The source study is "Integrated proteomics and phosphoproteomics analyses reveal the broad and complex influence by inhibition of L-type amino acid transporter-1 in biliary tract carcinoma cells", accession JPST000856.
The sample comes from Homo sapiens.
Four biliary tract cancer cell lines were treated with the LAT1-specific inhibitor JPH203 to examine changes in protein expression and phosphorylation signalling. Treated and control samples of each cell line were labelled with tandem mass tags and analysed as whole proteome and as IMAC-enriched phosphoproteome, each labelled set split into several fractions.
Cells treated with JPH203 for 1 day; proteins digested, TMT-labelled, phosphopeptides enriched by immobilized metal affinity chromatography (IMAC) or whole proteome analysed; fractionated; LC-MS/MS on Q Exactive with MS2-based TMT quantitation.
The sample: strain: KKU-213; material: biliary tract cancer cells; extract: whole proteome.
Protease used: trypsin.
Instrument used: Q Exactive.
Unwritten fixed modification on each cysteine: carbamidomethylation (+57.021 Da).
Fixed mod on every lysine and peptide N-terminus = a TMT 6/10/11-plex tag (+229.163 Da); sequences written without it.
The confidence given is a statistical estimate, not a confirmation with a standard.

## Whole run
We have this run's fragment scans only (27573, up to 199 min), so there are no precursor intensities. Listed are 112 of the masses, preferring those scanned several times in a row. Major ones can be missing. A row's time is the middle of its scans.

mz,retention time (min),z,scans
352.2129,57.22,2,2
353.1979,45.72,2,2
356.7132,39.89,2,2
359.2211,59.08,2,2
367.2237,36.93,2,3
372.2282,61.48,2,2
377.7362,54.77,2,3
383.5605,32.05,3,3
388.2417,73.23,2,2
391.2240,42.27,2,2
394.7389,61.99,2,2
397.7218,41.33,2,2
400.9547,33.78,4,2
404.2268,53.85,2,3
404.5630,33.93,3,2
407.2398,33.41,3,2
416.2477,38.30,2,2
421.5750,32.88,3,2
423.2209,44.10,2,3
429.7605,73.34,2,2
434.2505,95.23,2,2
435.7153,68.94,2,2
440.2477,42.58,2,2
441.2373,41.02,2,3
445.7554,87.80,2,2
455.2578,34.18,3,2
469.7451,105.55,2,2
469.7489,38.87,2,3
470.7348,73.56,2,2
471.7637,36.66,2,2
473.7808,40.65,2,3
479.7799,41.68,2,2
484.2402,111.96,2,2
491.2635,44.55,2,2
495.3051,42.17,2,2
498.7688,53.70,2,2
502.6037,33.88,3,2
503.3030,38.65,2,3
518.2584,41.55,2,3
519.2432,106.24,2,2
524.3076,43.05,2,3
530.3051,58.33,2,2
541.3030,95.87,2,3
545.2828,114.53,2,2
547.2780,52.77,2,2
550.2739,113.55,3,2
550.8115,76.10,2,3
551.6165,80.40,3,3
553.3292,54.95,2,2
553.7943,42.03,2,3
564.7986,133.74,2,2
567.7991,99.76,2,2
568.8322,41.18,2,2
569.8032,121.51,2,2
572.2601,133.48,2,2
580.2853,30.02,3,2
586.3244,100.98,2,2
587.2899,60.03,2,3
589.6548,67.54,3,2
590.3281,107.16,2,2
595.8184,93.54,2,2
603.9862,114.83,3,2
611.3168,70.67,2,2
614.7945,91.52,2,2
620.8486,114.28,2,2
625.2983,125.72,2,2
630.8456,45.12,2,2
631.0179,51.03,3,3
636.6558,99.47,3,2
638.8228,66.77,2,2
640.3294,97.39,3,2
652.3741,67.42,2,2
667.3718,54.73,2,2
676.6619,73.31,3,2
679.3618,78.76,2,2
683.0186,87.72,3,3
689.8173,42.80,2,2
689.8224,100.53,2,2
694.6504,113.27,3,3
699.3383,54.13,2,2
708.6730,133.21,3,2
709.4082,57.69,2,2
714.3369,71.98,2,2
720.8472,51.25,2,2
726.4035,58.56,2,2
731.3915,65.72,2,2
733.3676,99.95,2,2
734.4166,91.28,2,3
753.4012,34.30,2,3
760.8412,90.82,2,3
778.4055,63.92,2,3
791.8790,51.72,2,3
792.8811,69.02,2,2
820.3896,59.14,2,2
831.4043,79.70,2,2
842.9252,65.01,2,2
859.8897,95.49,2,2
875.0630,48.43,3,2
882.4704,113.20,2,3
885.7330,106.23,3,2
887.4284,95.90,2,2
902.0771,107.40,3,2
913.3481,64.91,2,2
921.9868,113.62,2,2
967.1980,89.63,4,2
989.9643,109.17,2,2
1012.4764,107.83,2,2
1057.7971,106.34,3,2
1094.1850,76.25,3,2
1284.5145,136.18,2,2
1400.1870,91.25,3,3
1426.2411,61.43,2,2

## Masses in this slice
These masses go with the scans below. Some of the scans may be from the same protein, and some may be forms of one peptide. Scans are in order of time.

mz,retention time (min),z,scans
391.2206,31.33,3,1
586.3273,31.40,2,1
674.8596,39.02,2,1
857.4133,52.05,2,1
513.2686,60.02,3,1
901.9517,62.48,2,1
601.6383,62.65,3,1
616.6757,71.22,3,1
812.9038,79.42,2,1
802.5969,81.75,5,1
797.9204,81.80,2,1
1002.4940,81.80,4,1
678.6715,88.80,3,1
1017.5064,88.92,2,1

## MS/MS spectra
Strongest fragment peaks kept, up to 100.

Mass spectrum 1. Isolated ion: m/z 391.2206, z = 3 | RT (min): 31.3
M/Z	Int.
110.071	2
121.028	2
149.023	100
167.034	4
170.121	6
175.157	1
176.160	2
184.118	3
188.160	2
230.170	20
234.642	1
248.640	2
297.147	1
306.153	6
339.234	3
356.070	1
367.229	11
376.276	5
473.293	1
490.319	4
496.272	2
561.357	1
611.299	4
Sequence: T(ph)VTAGGK
Match probability: 50%
Lower-ranked matches: TVT(ph)AGGK 10%
The site of the modification is ambiguous.
Source protein: SWI/SNF complex subunit SMARCC1 (SMARCC1, Q92922), if the peptide is right
Matched peaks for the first candidate: {"376.276": "y1", "490.319": "y3", "561.357": "y4", "611.299": "b3", "473.293": "y3-NH3", "230.170": "intact tag"}

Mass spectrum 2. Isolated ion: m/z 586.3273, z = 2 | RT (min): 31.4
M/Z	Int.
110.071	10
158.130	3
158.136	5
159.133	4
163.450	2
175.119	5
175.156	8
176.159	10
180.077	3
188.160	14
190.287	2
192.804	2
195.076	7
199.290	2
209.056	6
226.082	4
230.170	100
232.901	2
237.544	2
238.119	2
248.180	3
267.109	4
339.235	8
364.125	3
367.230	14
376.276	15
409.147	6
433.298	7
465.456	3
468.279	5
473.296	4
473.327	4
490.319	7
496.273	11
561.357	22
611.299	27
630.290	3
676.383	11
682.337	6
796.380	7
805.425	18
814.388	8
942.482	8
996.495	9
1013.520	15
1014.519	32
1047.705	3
Sequence: T(ph)VTAGGK
Match probability: 70%
Lower-ranked matches: TVT(ph)AGGK 25%
The site of the modification is ambiguous.
Source protein: SWI/SNF complex subunit SMARCC1 (SMARCC1, Q92922)
Matched peaks for the first candidate: {"376.276": "y1", "433.298": "y2", "490.319": "y3", "561.357": "y4", "611.299": "b3", "682.337": "b4", "796.380": "b6", "473.296": "y3-NH3", "230.170": "intact tag"}

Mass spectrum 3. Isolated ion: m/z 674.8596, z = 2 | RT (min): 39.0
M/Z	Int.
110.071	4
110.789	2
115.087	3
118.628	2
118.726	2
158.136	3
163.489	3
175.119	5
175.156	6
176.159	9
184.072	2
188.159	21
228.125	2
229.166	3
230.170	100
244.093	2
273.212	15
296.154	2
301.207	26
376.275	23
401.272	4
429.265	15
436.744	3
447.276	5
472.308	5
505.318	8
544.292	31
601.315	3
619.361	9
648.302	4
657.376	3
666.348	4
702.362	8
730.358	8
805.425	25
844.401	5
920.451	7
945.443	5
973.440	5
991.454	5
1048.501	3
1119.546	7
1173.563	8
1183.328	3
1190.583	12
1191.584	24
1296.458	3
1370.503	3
Sequence: AQDGENEK
Match probability: 99%
Source protein: SWI/SNF complex subunit SMARCC1 (SMARCC1, Q92922)
Matched peaks: {"376.275": "y1", "505.318": "y2", "619.361": "y3", "805.425": "y5", "920.451": "y6", "1048.501": "y7", "301.207": "b1", "429.265": "b2", "544.292": "b3", "601.315": "b4", "730.358": "b5", "844.401": "b6", "973.440": "b7", "273.212": "a1", "401.272": "a2", "702.362": "a5", "945.443": "a7", "666.348": "precursor-NH3++", "244.093": "int. QD", "230.170": "intact tag"}

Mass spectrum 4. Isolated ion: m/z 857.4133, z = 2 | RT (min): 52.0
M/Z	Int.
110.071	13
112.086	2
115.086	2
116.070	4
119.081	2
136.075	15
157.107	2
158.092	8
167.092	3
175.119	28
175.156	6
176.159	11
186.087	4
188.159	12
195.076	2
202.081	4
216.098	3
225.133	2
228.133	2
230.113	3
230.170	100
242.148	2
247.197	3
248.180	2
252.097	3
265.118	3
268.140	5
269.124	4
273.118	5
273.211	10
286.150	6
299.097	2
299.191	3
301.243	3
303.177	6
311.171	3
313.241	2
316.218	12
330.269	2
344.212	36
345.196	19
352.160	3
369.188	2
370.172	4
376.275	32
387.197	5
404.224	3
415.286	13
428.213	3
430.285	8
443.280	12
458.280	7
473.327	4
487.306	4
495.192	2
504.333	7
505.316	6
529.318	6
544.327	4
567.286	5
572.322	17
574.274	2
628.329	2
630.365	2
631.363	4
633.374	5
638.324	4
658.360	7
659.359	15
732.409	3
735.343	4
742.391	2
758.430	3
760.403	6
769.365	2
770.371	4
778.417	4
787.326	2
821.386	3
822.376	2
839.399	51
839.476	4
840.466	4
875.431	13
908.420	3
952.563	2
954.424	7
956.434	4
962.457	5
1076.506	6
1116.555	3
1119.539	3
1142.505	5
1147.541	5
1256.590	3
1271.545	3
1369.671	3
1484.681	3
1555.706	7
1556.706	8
Sequence: NVESTN(deam)SNAYTQR
Match probability: 99%
Source protein: Leucine zipper protein 1 (LUZP1, Q86V48)
Matched peaks: {"175.119": "y1", "303.177": "y2", "404.224": "y3", "567.286": "y4", "638.324": "y5", "839.399": "y7", "954.424": "y8", "1142.505": "y10", "1271.545": "y11", "344.212": "b1", "443.280": "b2", "572.322": "b3", "659.359": "b4", "760.403": "b5", "875.431": "b6", "962.457": "b7", "1076.506": "b8", "1147.541": "b9", "157.107": "y1-H2O", "158.092": "y1-NH3", "286.150": "y2-NH3", "387.197": "y3-NH3", "735.343": "y6-NH3", "821.386": "y7-H2O", "822.376": "y7-NH3", "742.391": "b5-H2O", "316.218": "a1", "415.286": "a2", "544.327": "a3", "631.363": "a4", "732.409": "a5", "1119.539": "a9", "186.087": "int. NA", "202.081": "int. SN", "230.113": "int. TQ", "265.118": "int. YT", "273.118": "int. SNA", "112.086": "Imm-R-NH3", "136.075": "Imm-Y", "230.170": "intact tag"}

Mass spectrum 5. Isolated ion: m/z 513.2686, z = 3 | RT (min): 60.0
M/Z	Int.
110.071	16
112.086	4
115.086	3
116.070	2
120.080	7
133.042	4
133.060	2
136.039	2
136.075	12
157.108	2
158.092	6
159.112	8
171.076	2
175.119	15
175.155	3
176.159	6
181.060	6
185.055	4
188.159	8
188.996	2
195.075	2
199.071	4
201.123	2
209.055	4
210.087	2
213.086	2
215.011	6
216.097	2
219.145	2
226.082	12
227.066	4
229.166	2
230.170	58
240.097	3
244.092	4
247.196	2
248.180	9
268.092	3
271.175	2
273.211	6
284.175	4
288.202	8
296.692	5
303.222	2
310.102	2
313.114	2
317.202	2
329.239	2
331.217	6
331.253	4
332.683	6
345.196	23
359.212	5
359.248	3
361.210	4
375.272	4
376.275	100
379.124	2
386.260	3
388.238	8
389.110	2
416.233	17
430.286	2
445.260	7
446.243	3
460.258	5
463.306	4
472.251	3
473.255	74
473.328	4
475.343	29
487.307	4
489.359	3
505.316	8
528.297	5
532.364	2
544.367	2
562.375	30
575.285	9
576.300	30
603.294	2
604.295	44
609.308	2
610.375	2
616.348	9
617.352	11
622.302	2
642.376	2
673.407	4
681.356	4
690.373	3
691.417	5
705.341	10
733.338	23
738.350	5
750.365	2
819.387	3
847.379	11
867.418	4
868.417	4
Sequence: DAGMENESVK
Match probability: 99%
Source protein: Leucine zipper protein 1 (LUZP1, Q86V48)
Matched peaks: {"376.275": "y1", "475.343": "y2", "562.375": "y3", "691.417": "y4", "345.196": "b1", "416.233": "b2", "473.255": "b3", "604.295": "b4", "733.338": "b5", "847.379": "b6", "359.248": "y1-NH3", "544.367": "y3-H2O", "673.407": "y4-H2O", "317.202": "a1", "388.238": "a2", "445.260": "a3", "576.300": "a4", "705.341": "a5", "819.387": "a6", "216.097": "int. EN-CO", "226.082": "int. EN-H2O", "244.092": "int. EN", "230.170": "intact tag"}

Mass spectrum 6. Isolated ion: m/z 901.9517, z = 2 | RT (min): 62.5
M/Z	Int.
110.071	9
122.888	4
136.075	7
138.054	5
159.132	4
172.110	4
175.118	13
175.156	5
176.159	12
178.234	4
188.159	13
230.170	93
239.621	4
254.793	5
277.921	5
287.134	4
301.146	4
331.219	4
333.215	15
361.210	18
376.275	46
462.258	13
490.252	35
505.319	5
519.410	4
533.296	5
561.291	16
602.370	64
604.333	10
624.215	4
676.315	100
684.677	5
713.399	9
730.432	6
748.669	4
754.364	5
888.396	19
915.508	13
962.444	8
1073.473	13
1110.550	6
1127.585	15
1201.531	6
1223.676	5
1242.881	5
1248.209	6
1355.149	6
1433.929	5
Sequence: MEADPDGQQPEK
Match probability: 99%
Source protein: SWI/SNF complex subunit SMARCC1 (SMARCC1, Q92922)
Matched peaks: {"376.275": "y1", "505.319": "y2", "602.370": "y3", "730.432": "y4", "915.508": "y6", "1127.585": "y8", "361.210": "b1", "490.252": "b2", "561.291": "b3", "676.315": "b4", "888.396": "b6", "1073.473": "b8", "1201.531": "b9", "713.399": "y4-NH3", "333.215": "a1", "462.258": "a2", "533.296": "a3", "230.170": "intact tag"}

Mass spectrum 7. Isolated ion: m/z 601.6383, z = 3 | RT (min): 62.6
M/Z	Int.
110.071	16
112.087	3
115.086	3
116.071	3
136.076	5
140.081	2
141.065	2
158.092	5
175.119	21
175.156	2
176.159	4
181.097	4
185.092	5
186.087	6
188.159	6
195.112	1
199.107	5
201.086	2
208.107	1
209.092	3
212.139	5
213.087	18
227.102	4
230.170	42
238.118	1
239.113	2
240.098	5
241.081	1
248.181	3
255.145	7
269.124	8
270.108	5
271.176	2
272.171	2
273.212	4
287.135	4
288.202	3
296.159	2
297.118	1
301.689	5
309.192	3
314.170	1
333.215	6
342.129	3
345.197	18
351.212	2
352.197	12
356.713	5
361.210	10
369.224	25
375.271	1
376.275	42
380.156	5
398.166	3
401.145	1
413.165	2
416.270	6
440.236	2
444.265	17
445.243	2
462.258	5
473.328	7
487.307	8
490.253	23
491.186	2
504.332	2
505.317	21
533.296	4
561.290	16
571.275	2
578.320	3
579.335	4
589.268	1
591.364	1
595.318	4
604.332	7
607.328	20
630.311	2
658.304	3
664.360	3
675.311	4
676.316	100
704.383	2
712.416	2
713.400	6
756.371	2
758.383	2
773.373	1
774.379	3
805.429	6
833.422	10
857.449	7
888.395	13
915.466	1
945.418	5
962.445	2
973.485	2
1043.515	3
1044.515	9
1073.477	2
Same neutral mass as scan 6, in a different charge state and at about the same time. Recurring here: scan 6's b1, b2, b3, b4, b6, b8, y1 and y2.
Sequence: MEADPDGQQPEK
Match probability: 99%
Source protein: SWI/SNF complex subunit SMARCC1 (SMARCC1, Q92922)
Matched peaks: {"376.275": "y1", "505.317": "y2", "301.689": "y3++", "361.210": "b1", "490.253": "b2", "561.290": "b3", "676.316": "b4", "773.373": "b5", "888.395": "b6", "945.418": "b7", "1073.477": "b8", "487.307": "y2-H2O", "712.416": "y4-H2O", "713.400": "y4-NH3", "356.713": "y4-H2O++", "658.304": "b4-H2O", "333.215": "a1", "462.258": "a2", "533.296": "a3", "270.108": "int. PDG", "398.166": "int. PDGQ", "413.165": "int. EADP", "230.170": "intact tag"}

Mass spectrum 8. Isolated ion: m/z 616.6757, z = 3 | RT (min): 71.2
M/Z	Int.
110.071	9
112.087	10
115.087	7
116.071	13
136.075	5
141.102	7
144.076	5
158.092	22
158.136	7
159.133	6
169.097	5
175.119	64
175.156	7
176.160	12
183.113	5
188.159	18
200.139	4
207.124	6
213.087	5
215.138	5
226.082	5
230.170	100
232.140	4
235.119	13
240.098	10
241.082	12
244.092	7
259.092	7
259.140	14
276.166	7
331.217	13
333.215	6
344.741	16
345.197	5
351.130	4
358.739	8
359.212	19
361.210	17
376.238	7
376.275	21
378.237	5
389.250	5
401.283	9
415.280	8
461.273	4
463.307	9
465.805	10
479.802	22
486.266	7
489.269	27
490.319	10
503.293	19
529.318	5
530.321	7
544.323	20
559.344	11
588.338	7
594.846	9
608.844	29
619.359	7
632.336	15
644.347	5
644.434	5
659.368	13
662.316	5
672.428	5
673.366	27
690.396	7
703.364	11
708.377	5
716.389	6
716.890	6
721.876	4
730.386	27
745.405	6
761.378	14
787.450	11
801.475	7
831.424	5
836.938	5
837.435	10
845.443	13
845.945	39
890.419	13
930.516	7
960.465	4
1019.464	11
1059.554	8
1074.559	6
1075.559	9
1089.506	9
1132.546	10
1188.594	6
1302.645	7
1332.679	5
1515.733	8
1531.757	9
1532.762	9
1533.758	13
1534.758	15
Sequence: EKLEEEENLTR
Match probability: 99%
Source protein: Leucine zipper protein 1 (LUZP1, Q86V48)
Matched peaks: {"175.119": "y1", "276.166": "y2", "389.250": "y3", "503.293": "y4", "632.336": "y5", "761.378": "y6", "890.419": "y7", "1019.464": "y8", "1132.546": "y9", "745.405": "y10++", "359.212": "b1", "358.739": "b2++", "415.280": "b3++", "479.802": "b4++", "544.323": "b5++", "608.844": "b6++", "673.366": "b7++", "730.386": "b8++", "158.092": "y1-NH3", "259.140": "y2-NH3", "486.266": "y4-NH3", "721.876": "b8-NH3++", "331.217": "a1", "112.087": "Imm-R-NH3", "230.170": "intact tag"}

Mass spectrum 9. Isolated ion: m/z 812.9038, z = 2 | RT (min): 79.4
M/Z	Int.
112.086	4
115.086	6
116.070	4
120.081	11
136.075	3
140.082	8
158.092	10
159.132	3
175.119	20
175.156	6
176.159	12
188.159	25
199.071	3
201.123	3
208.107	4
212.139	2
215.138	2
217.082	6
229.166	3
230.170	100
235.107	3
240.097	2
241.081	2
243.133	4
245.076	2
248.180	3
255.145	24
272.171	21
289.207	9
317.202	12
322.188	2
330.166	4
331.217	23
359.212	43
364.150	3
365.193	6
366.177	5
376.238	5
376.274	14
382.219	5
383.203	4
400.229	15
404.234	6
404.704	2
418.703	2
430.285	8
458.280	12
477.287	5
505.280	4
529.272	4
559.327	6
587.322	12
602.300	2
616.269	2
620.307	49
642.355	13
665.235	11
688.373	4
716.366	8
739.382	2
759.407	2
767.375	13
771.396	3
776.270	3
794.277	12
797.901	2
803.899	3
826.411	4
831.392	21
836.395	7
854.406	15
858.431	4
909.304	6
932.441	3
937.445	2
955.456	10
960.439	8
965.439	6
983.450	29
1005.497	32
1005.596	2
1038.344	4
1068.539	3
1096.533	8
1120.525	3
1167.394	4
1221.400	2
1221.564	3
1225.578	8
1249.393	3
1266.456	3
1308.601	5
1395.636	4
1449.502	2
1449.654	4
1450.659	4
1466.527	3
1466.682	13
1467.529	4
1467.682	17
Sequence: SSTDFSELEQPR
Match probability: 99%
Source protein: Leucine zipper protein 1 (LUZP1, Q86V48)
Matched peaks: {"175.119": "y1", "272.171": "y2", "400.229": "y3", "529.272": "y4", "642.355": "y5", "771.396": "y6", "858.431": "y7", "1005.497": "y8", "1120.525": "y9", "1221.564": "y10", "1308.601": "y11", "317.202": "b1", "404.234": "b2", "505.280": "b3", "620.307": "b4", "767.375": "b5", "854.406": "b6", "983.450": "b7", "1096.533": "b8", "1225.578": "b9", "158.092": "y1-NH3", "255.145": "y2-NH3", "382.219": "y3-H2O", "383.203": "y3-NH3", "602.300": "b4-H2O", "836.395": "b6-H2O", "965.439": "b7-H2O", "289.207": "a1", "376.238": "a2", "477.287": "a3", "739.382": "a5", "826.411": "a6", "955.456": "a7", "1068.539": "a8", "803.899": "precursor-H2O++", "330.166": "int. SEL", "364.150": "int. TDF", "112.086": "Imm-R-NH3", "120.081": "Imm-F", "230.170": "intact tag"}

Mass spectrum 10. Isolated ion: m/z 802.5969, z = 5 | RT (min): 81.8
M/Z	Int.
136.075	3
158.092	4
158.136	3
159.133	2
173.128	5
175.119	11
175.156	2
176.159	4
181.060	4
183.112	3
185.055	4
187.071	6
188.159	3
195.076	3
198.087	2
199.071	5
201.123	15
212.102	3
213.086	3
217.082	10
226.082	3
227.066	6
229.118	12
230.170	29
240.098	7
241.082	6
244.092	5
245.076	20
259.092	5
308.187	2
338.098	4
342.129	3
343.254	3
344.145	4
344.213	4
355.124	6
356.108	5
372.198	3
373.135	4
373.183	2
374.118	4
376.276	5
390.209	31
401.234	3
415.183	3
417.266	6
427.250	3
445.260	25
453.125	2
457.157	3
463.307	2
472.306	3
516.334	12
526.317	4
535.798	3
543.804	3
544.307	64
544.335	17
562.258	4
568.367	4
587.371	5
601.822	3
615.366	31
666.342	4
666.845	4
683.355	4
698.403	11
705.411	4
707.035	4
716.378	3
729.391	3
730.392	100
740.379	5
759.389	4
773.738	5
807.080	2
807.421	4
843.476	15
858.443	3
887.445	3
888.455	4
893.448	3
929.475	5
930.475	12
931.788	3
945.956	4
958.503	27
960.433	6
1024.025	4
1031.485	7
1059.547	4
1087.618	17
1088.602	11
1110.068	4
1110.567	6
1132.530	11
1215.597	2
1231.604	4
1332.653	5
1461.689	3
Sequence: GGTVADLDEQDEETVTAGGKEDEDPAKGDQSR selected as M+2
Match probability: 95%
Source protein: SWI/SNF complex subunit SMARCC1 (SMARCC1, Q92922)
Matched peaks: {"175.119": "y1", "390.209": "y3", "562.258": "y5", "544.307": "y8++", "601.822": "y9++", "666.342": "y10++", "1024.025": "y15++", "1059.547": "y16++", "1110.068": "y17++", "740.379": "y17+++", "807.080": "y19+++", "344.213": "b2", "445.260": "b3", "615.366": "b5", "730.392": "b6", "843.476": "b7", "958.503": "b8", "1215.597": "b10", "158.092": "y1-NH3", "372.198": "y3-H2O", "373.183": "y3-NH3", "535.798": "y8-NH3++", "427.250": "b3-H2O", "526.317": "b4-H2O", "417.266": "a3", "587.371": "a5", "173.128": "int. TV-CO", "183.112": "int. TV-H2O", "187.071": "int. AD", "201.123": "int. TV", "213.086": "int. DP", "217.082": "int. DE-CO", "227.066": "int. DE-H2O", "229.118": "int. DL", "241.082": "int. EE-H2O", "244.092": "int. QD", "245.076": "int. DE", "259.092": "int. EE", "342.129": "int. EDP", "344.145": "int. DLD", "355.124": "int. DEQ-H2O", "356.108": "int. DEE-H2O", "373.135": "int. DEQ", "374.118": "int. DEE", "415.183": "int. ADLD", "457.157": "int. DEDP", "472.306": "int. GGK", "698.403": "int. PAKGD", "230.170": "intact tag", "666.845": "y10++ isotope", "807.421": "y19+++ isotope", "1110.567": "y17++ isotope"}

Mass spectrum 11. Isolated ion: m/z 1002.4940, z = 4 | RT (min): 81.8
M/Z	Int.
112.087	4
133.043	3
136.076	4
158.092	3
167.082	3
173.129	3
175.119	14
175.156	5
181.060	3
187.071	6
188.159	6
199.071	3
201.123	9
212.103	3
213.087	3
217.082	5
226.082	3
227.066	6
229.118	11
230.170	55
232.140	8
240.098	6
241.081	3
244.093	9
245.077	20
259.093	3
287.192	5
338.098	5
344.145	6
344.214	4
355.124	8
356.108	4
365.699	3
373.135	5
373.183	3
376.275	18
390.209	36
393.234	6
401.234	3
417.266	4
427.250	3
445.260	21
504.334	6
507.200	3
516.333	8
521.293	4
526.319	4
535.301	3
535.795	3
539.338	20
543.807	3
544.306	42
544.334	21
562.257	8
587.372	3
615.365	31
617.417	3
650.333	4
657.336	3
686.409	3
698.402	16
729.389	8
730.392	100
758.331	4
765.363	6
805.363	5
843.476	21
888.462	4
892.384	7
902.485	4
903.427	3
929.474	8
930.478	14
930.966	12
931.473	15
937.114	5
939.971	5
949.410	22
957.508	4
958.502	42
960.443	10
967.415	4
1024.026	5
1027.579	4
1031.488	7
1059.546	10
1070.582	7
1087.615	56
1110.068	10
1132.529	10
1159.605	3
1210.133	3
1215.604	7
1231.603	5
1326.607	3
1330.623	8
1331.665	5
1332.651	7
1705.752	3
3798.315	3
Sequence: GGTVADLDEQDEETVTAGGKEDEDPAKGDQSR
Match probability: 99%
Source protein: SWI/SNF complex subunit SMARCC1 (SMARCC1, Q92922)
Matched peaks: {"175.119": "y1", "390.209": "y3", "562.257": "y5", "1087.615": "y8", "544.306": "y8++", "1331.665": "y10", "1024.026": "y15++", "1059.546": "y16++", "1110.068": "y17++", "1159.605": "y18++", "1210.133": "y19++", "287.192": "b1", "344.214": "b2", "445.260": "b3", "544.334": "b4", "615.365": "b5", "730.392": "b6", "843.476": "b7", "958.502": "b8", "1215.604": "b10", "1330.623": "b11", "158.092": "y1-NH3", "373.183": "y3-NH3", "902.485": "y6-NH3", "1070.582": "y8-NH3", "535.301": "y8-H2O++", "535.795": "y8-NH3++", "657.336": "y10-H2O++", "427.250": "b3-H2O", "526.319": "b4-H2O", "417.266": "a3", "516.333": "a4", "587.372": "a5", "173.129": "int. TV-CO", "187.071": "int. AD", "201.123": "int. TV", "213.087": "int. DP", "217.082": "int. DE-CO", "227.066": "int. DE-H2O", "229.118": "int. DL", "241.081": "int. EE-H2O", "244.093": "int. QD", "245.077": "int. DE", "259.093": "int. EE", "344.145": "int. DLD", "355.124": "int. DEQ-H2O", "373.135": "int. DEQ", "698.402": "int. PAKGD", "112.087": "Imm-R-NH3", "230.170": "intact tag"}

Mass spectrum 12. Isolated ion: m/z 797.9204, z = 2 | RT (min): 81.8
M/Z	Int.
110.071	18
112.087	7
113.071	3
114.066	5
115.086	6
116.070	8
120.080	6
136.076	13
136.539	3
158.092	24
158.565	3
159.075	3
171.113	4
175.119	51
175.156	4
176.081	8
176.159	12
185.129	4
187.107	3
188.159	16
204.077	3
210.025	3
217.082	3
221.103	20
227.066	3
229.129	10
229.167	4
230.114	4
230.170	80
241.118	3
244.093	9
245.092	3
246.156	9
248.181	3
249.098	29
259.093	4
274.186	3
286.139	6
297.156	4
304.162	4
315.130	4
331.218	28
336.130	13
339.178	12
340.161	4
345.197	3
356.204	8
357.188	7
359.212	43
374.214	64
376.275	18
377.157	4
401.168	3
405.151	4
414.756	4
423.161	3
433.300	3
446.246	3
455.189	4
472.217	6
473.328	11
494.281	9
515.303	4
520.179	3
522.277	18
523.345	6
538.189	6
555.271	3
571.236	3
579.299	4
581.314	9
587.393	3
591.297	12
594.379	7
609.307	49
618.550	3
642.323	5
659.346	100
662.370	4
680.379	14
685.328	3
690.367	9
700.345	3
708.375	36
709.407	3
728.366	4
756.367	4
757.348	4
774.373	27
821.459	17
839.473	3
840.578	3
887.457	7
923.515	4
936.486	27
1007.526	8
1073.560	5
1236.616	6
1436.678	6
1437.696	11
Sequence: EYSVLN(deam)AVDQAR
Match probability: 99%
Source protein: Utrophin (UTRN, P46939)
Matched peaks: {"175.119": "y1", "246.156": "y2", "374.214": "y3", "659.346": "y6", "774.373": "y7", "887.457": "y8", "1073.560": "y10", "1236.616": "y11", "359.212": "b1", "522.277": "b2", "609.307": "b3", "708.375": "b4", "821.459": "b5", "936.486": "b6", "1007.526": "b7", "158.092": "y1-NH3", "229.129": "y2-NH3", "356.204": "y3-H2O", "357.188": "y3-NH3", "472.217": "y4-NH3", "642.323": "y6-NH3", "756.367": "y7-H2O", "757.348": "y7-NH3", "591.297": "b3-H2O", "690.367": "b4-H2O", "331.218": "a1", "494.281": "a2", "581.314": "a3", "680.379": "a4", "171.113": "int. AV", "187.107": "int. SV", "244.093": "int. DQ", "286.139": "int. N(deam)AV", "315.130": "int. DQA", "401.168": "int. N(deam)AVD", "112.087": "Imm-R-NH3", "136.076": "Imm-Y", "230.170": "intact tag"}

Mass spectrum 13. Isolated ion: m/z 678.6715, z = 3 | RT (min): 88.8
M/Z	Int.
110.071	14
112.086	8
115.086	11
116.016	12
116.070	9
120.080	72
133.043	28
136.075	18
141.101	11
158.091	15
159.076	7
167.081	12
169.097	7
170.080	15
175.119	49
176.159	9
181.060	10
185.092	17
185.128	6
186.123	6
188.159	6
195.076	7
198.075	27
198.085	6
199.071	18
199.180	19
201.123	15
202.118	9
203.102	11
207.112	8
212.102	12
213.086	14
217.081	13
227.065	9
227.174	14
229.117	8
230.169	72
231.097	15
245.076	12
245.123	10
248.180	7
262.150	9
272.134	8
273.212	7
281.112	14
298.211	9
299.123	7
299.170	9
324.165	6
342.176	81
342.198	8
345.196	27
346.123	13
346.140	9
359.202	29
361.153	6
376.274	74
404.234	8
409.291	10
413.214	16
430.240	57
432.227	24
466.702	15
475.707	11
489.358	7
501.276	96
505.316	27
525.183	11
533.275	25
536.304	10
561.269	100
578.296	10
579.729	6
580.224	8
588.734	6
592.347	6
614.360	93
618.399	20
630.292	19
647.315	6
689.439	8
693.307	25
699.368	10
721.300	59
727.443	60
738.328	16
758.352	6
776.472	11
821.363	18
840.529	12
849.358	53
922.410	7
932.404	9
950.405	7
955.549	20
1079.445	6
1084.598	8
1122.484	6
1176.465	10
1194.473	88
Sequence: DSECQTEDILIAAPSR
Match probability: 99%
Source protein: Actin remodeling regulator NHS (NHS, Q6T4R5)
Matched peaks: {"175.119": "y1", "262.150": "y2", "359.202": "y3", "430.240": "y4", "501.276": "y5", "614.360": "y6", "727.443": "y7", "840.529": "y8", "955.549": "y9", "1084.598": "y10", "345.196": "b1", "432.227": "b2", "561.269": "b3", "721.300": "b4", "849.358": "b5", "950.405": "b6", "1079.445": "b7", "1194.473": "b8", "158.091": "y1-NH3", "245.123": "y2-NH3", "342.176": "y3-NH3", "413.214": "y4-NH3", "207.112": "y4-NH3++", "299.170": "y6-NH3++", "1176.465": "b8-H2O", "404.234": "a2", "533.275": "a3", "693.307": "a4", "821.363": "a5", "922.410": "a6", "141.101": "int. AP-CO", "167.081": "int. PS-H2O", "169.097": "int. AP", "185.092": "int. PS", "185.128": "int. IA", "199.071": "int. SE-H2O", "199.180": "int. IL-CO", "201.123": "int. DI-CO", "203.102": "int. TE-CO", "213.086": "int. TE-H2O", "217.081": "int. SE", "227.065": "int. ED-H2O", "227.174": "int. IL", "229.117": "int. DI", "231.097": "int. TE", "245.076": "int. ED", "298.211": "int. LIA", "346.123": "int. TED", "112.086": "Imm-R-NH3", "133.043": "Imm-C(cam)", "230.169": "intact tag"}

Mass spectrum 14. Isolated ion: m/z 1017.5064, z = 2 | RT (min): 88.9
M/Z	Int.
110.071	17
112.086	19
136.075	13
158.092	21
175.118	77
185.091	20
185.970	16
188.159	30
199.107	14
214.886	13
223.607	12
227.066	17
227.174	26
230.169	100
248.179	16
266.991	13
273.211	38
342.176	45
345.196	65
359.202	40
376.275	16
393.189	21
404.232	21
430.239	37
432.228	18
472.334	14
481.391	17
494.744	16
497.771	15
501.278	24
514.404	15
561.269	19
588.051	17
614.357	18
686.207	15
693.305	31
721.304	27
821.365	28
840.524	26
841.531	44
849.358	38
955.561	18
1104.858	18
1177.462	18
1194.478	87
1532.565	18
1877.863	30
The same neutral mass as scan 13, at another charge and at about the same time. The peaks in common include that scan's b8, y1, y3, y4, y5, y6, y8 and y9.
Sequence: DSECQTEDILIAAPSR
Match probability: 99%
Source protein: Actin remodeling regulator NHS (NHS, Q6T4R5)
Matched peaks: {"175.118": "y1", "359.202": "y3", "430.239": "y4", "501.278": "y5", "614.357": "y6", "840.524": "y8", "955.561": "y9", "345.196": "b1", "432.228": "b2", "561.269": "b3", "721.304": "b4", "849.358": "b5", "1194.478": "b8", "158.092": "y1-NH3", "342.176": "y3-NH3", "404.232": "a2", "693.305": "a4", "821.365": "a5", "185.091": "int. PS", "227.174": "int. IL", "112.086": "Imm-R-NH3", "230.169": "intact tag"}

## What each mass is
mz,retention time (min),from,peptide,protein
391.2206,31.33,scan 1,T(ph)VTAGGK (only a guess),"SMARCC1, if the peptide is right"
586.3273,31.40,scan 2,T(ph)VTAGGK (site uncertain),SMARCC1
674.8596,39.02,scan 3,AQDGENEK,SMARCC1
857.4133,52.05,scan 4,NVESTN(deam)SNAYTQR,LUZP1
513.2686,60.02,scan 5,DAGMENESVK,LUZP1
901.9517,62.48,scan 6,MEADPDGQQPEK,SMARCC1
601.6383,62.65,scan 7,MEADPDGQQPEK,SMARCC1
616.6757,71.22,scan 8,EKLEEEENLTR,LUZP1
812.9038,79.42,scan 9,SSTDFSELEQPR,LUZP1
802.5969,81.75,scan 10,GGTVADLDEQDEETVTAGGKEDEDPAKGDQSR selected as M+2,SMARCC1
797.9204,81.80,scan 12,EYSVLN(deam)AVDQAR,UTRN
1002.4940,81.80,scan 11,GGTVADLDEQDEETVTAGGKEDEDPAKGDQSR,SMARCC1
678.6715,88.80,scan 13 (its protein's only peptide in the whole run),DSECQTEDILIAAPSR,NHS (rests on one peptide)
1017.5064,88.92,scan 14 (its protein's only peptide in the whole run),DSECQTEDILIAAPSR,NHS (rests on one peptide)

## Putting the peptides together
- Scans 2, 3, 6, 7, 10 and 11: 4 peptides of SWI/SNF complex subunit SMARCC1 (SMARCC1, Q92922). These scans cover residues 402-433, 781-792 and 807-814 of its 1105 residues. Scan 1 may belong here too.
- Scans 4, 5, 8 and 9: 4 peptides of Leucine zipper protein 1 (LUZP1, Q86V48). These scans cover residues 94-104, 710-719 and 943-967 of its 1076 residues.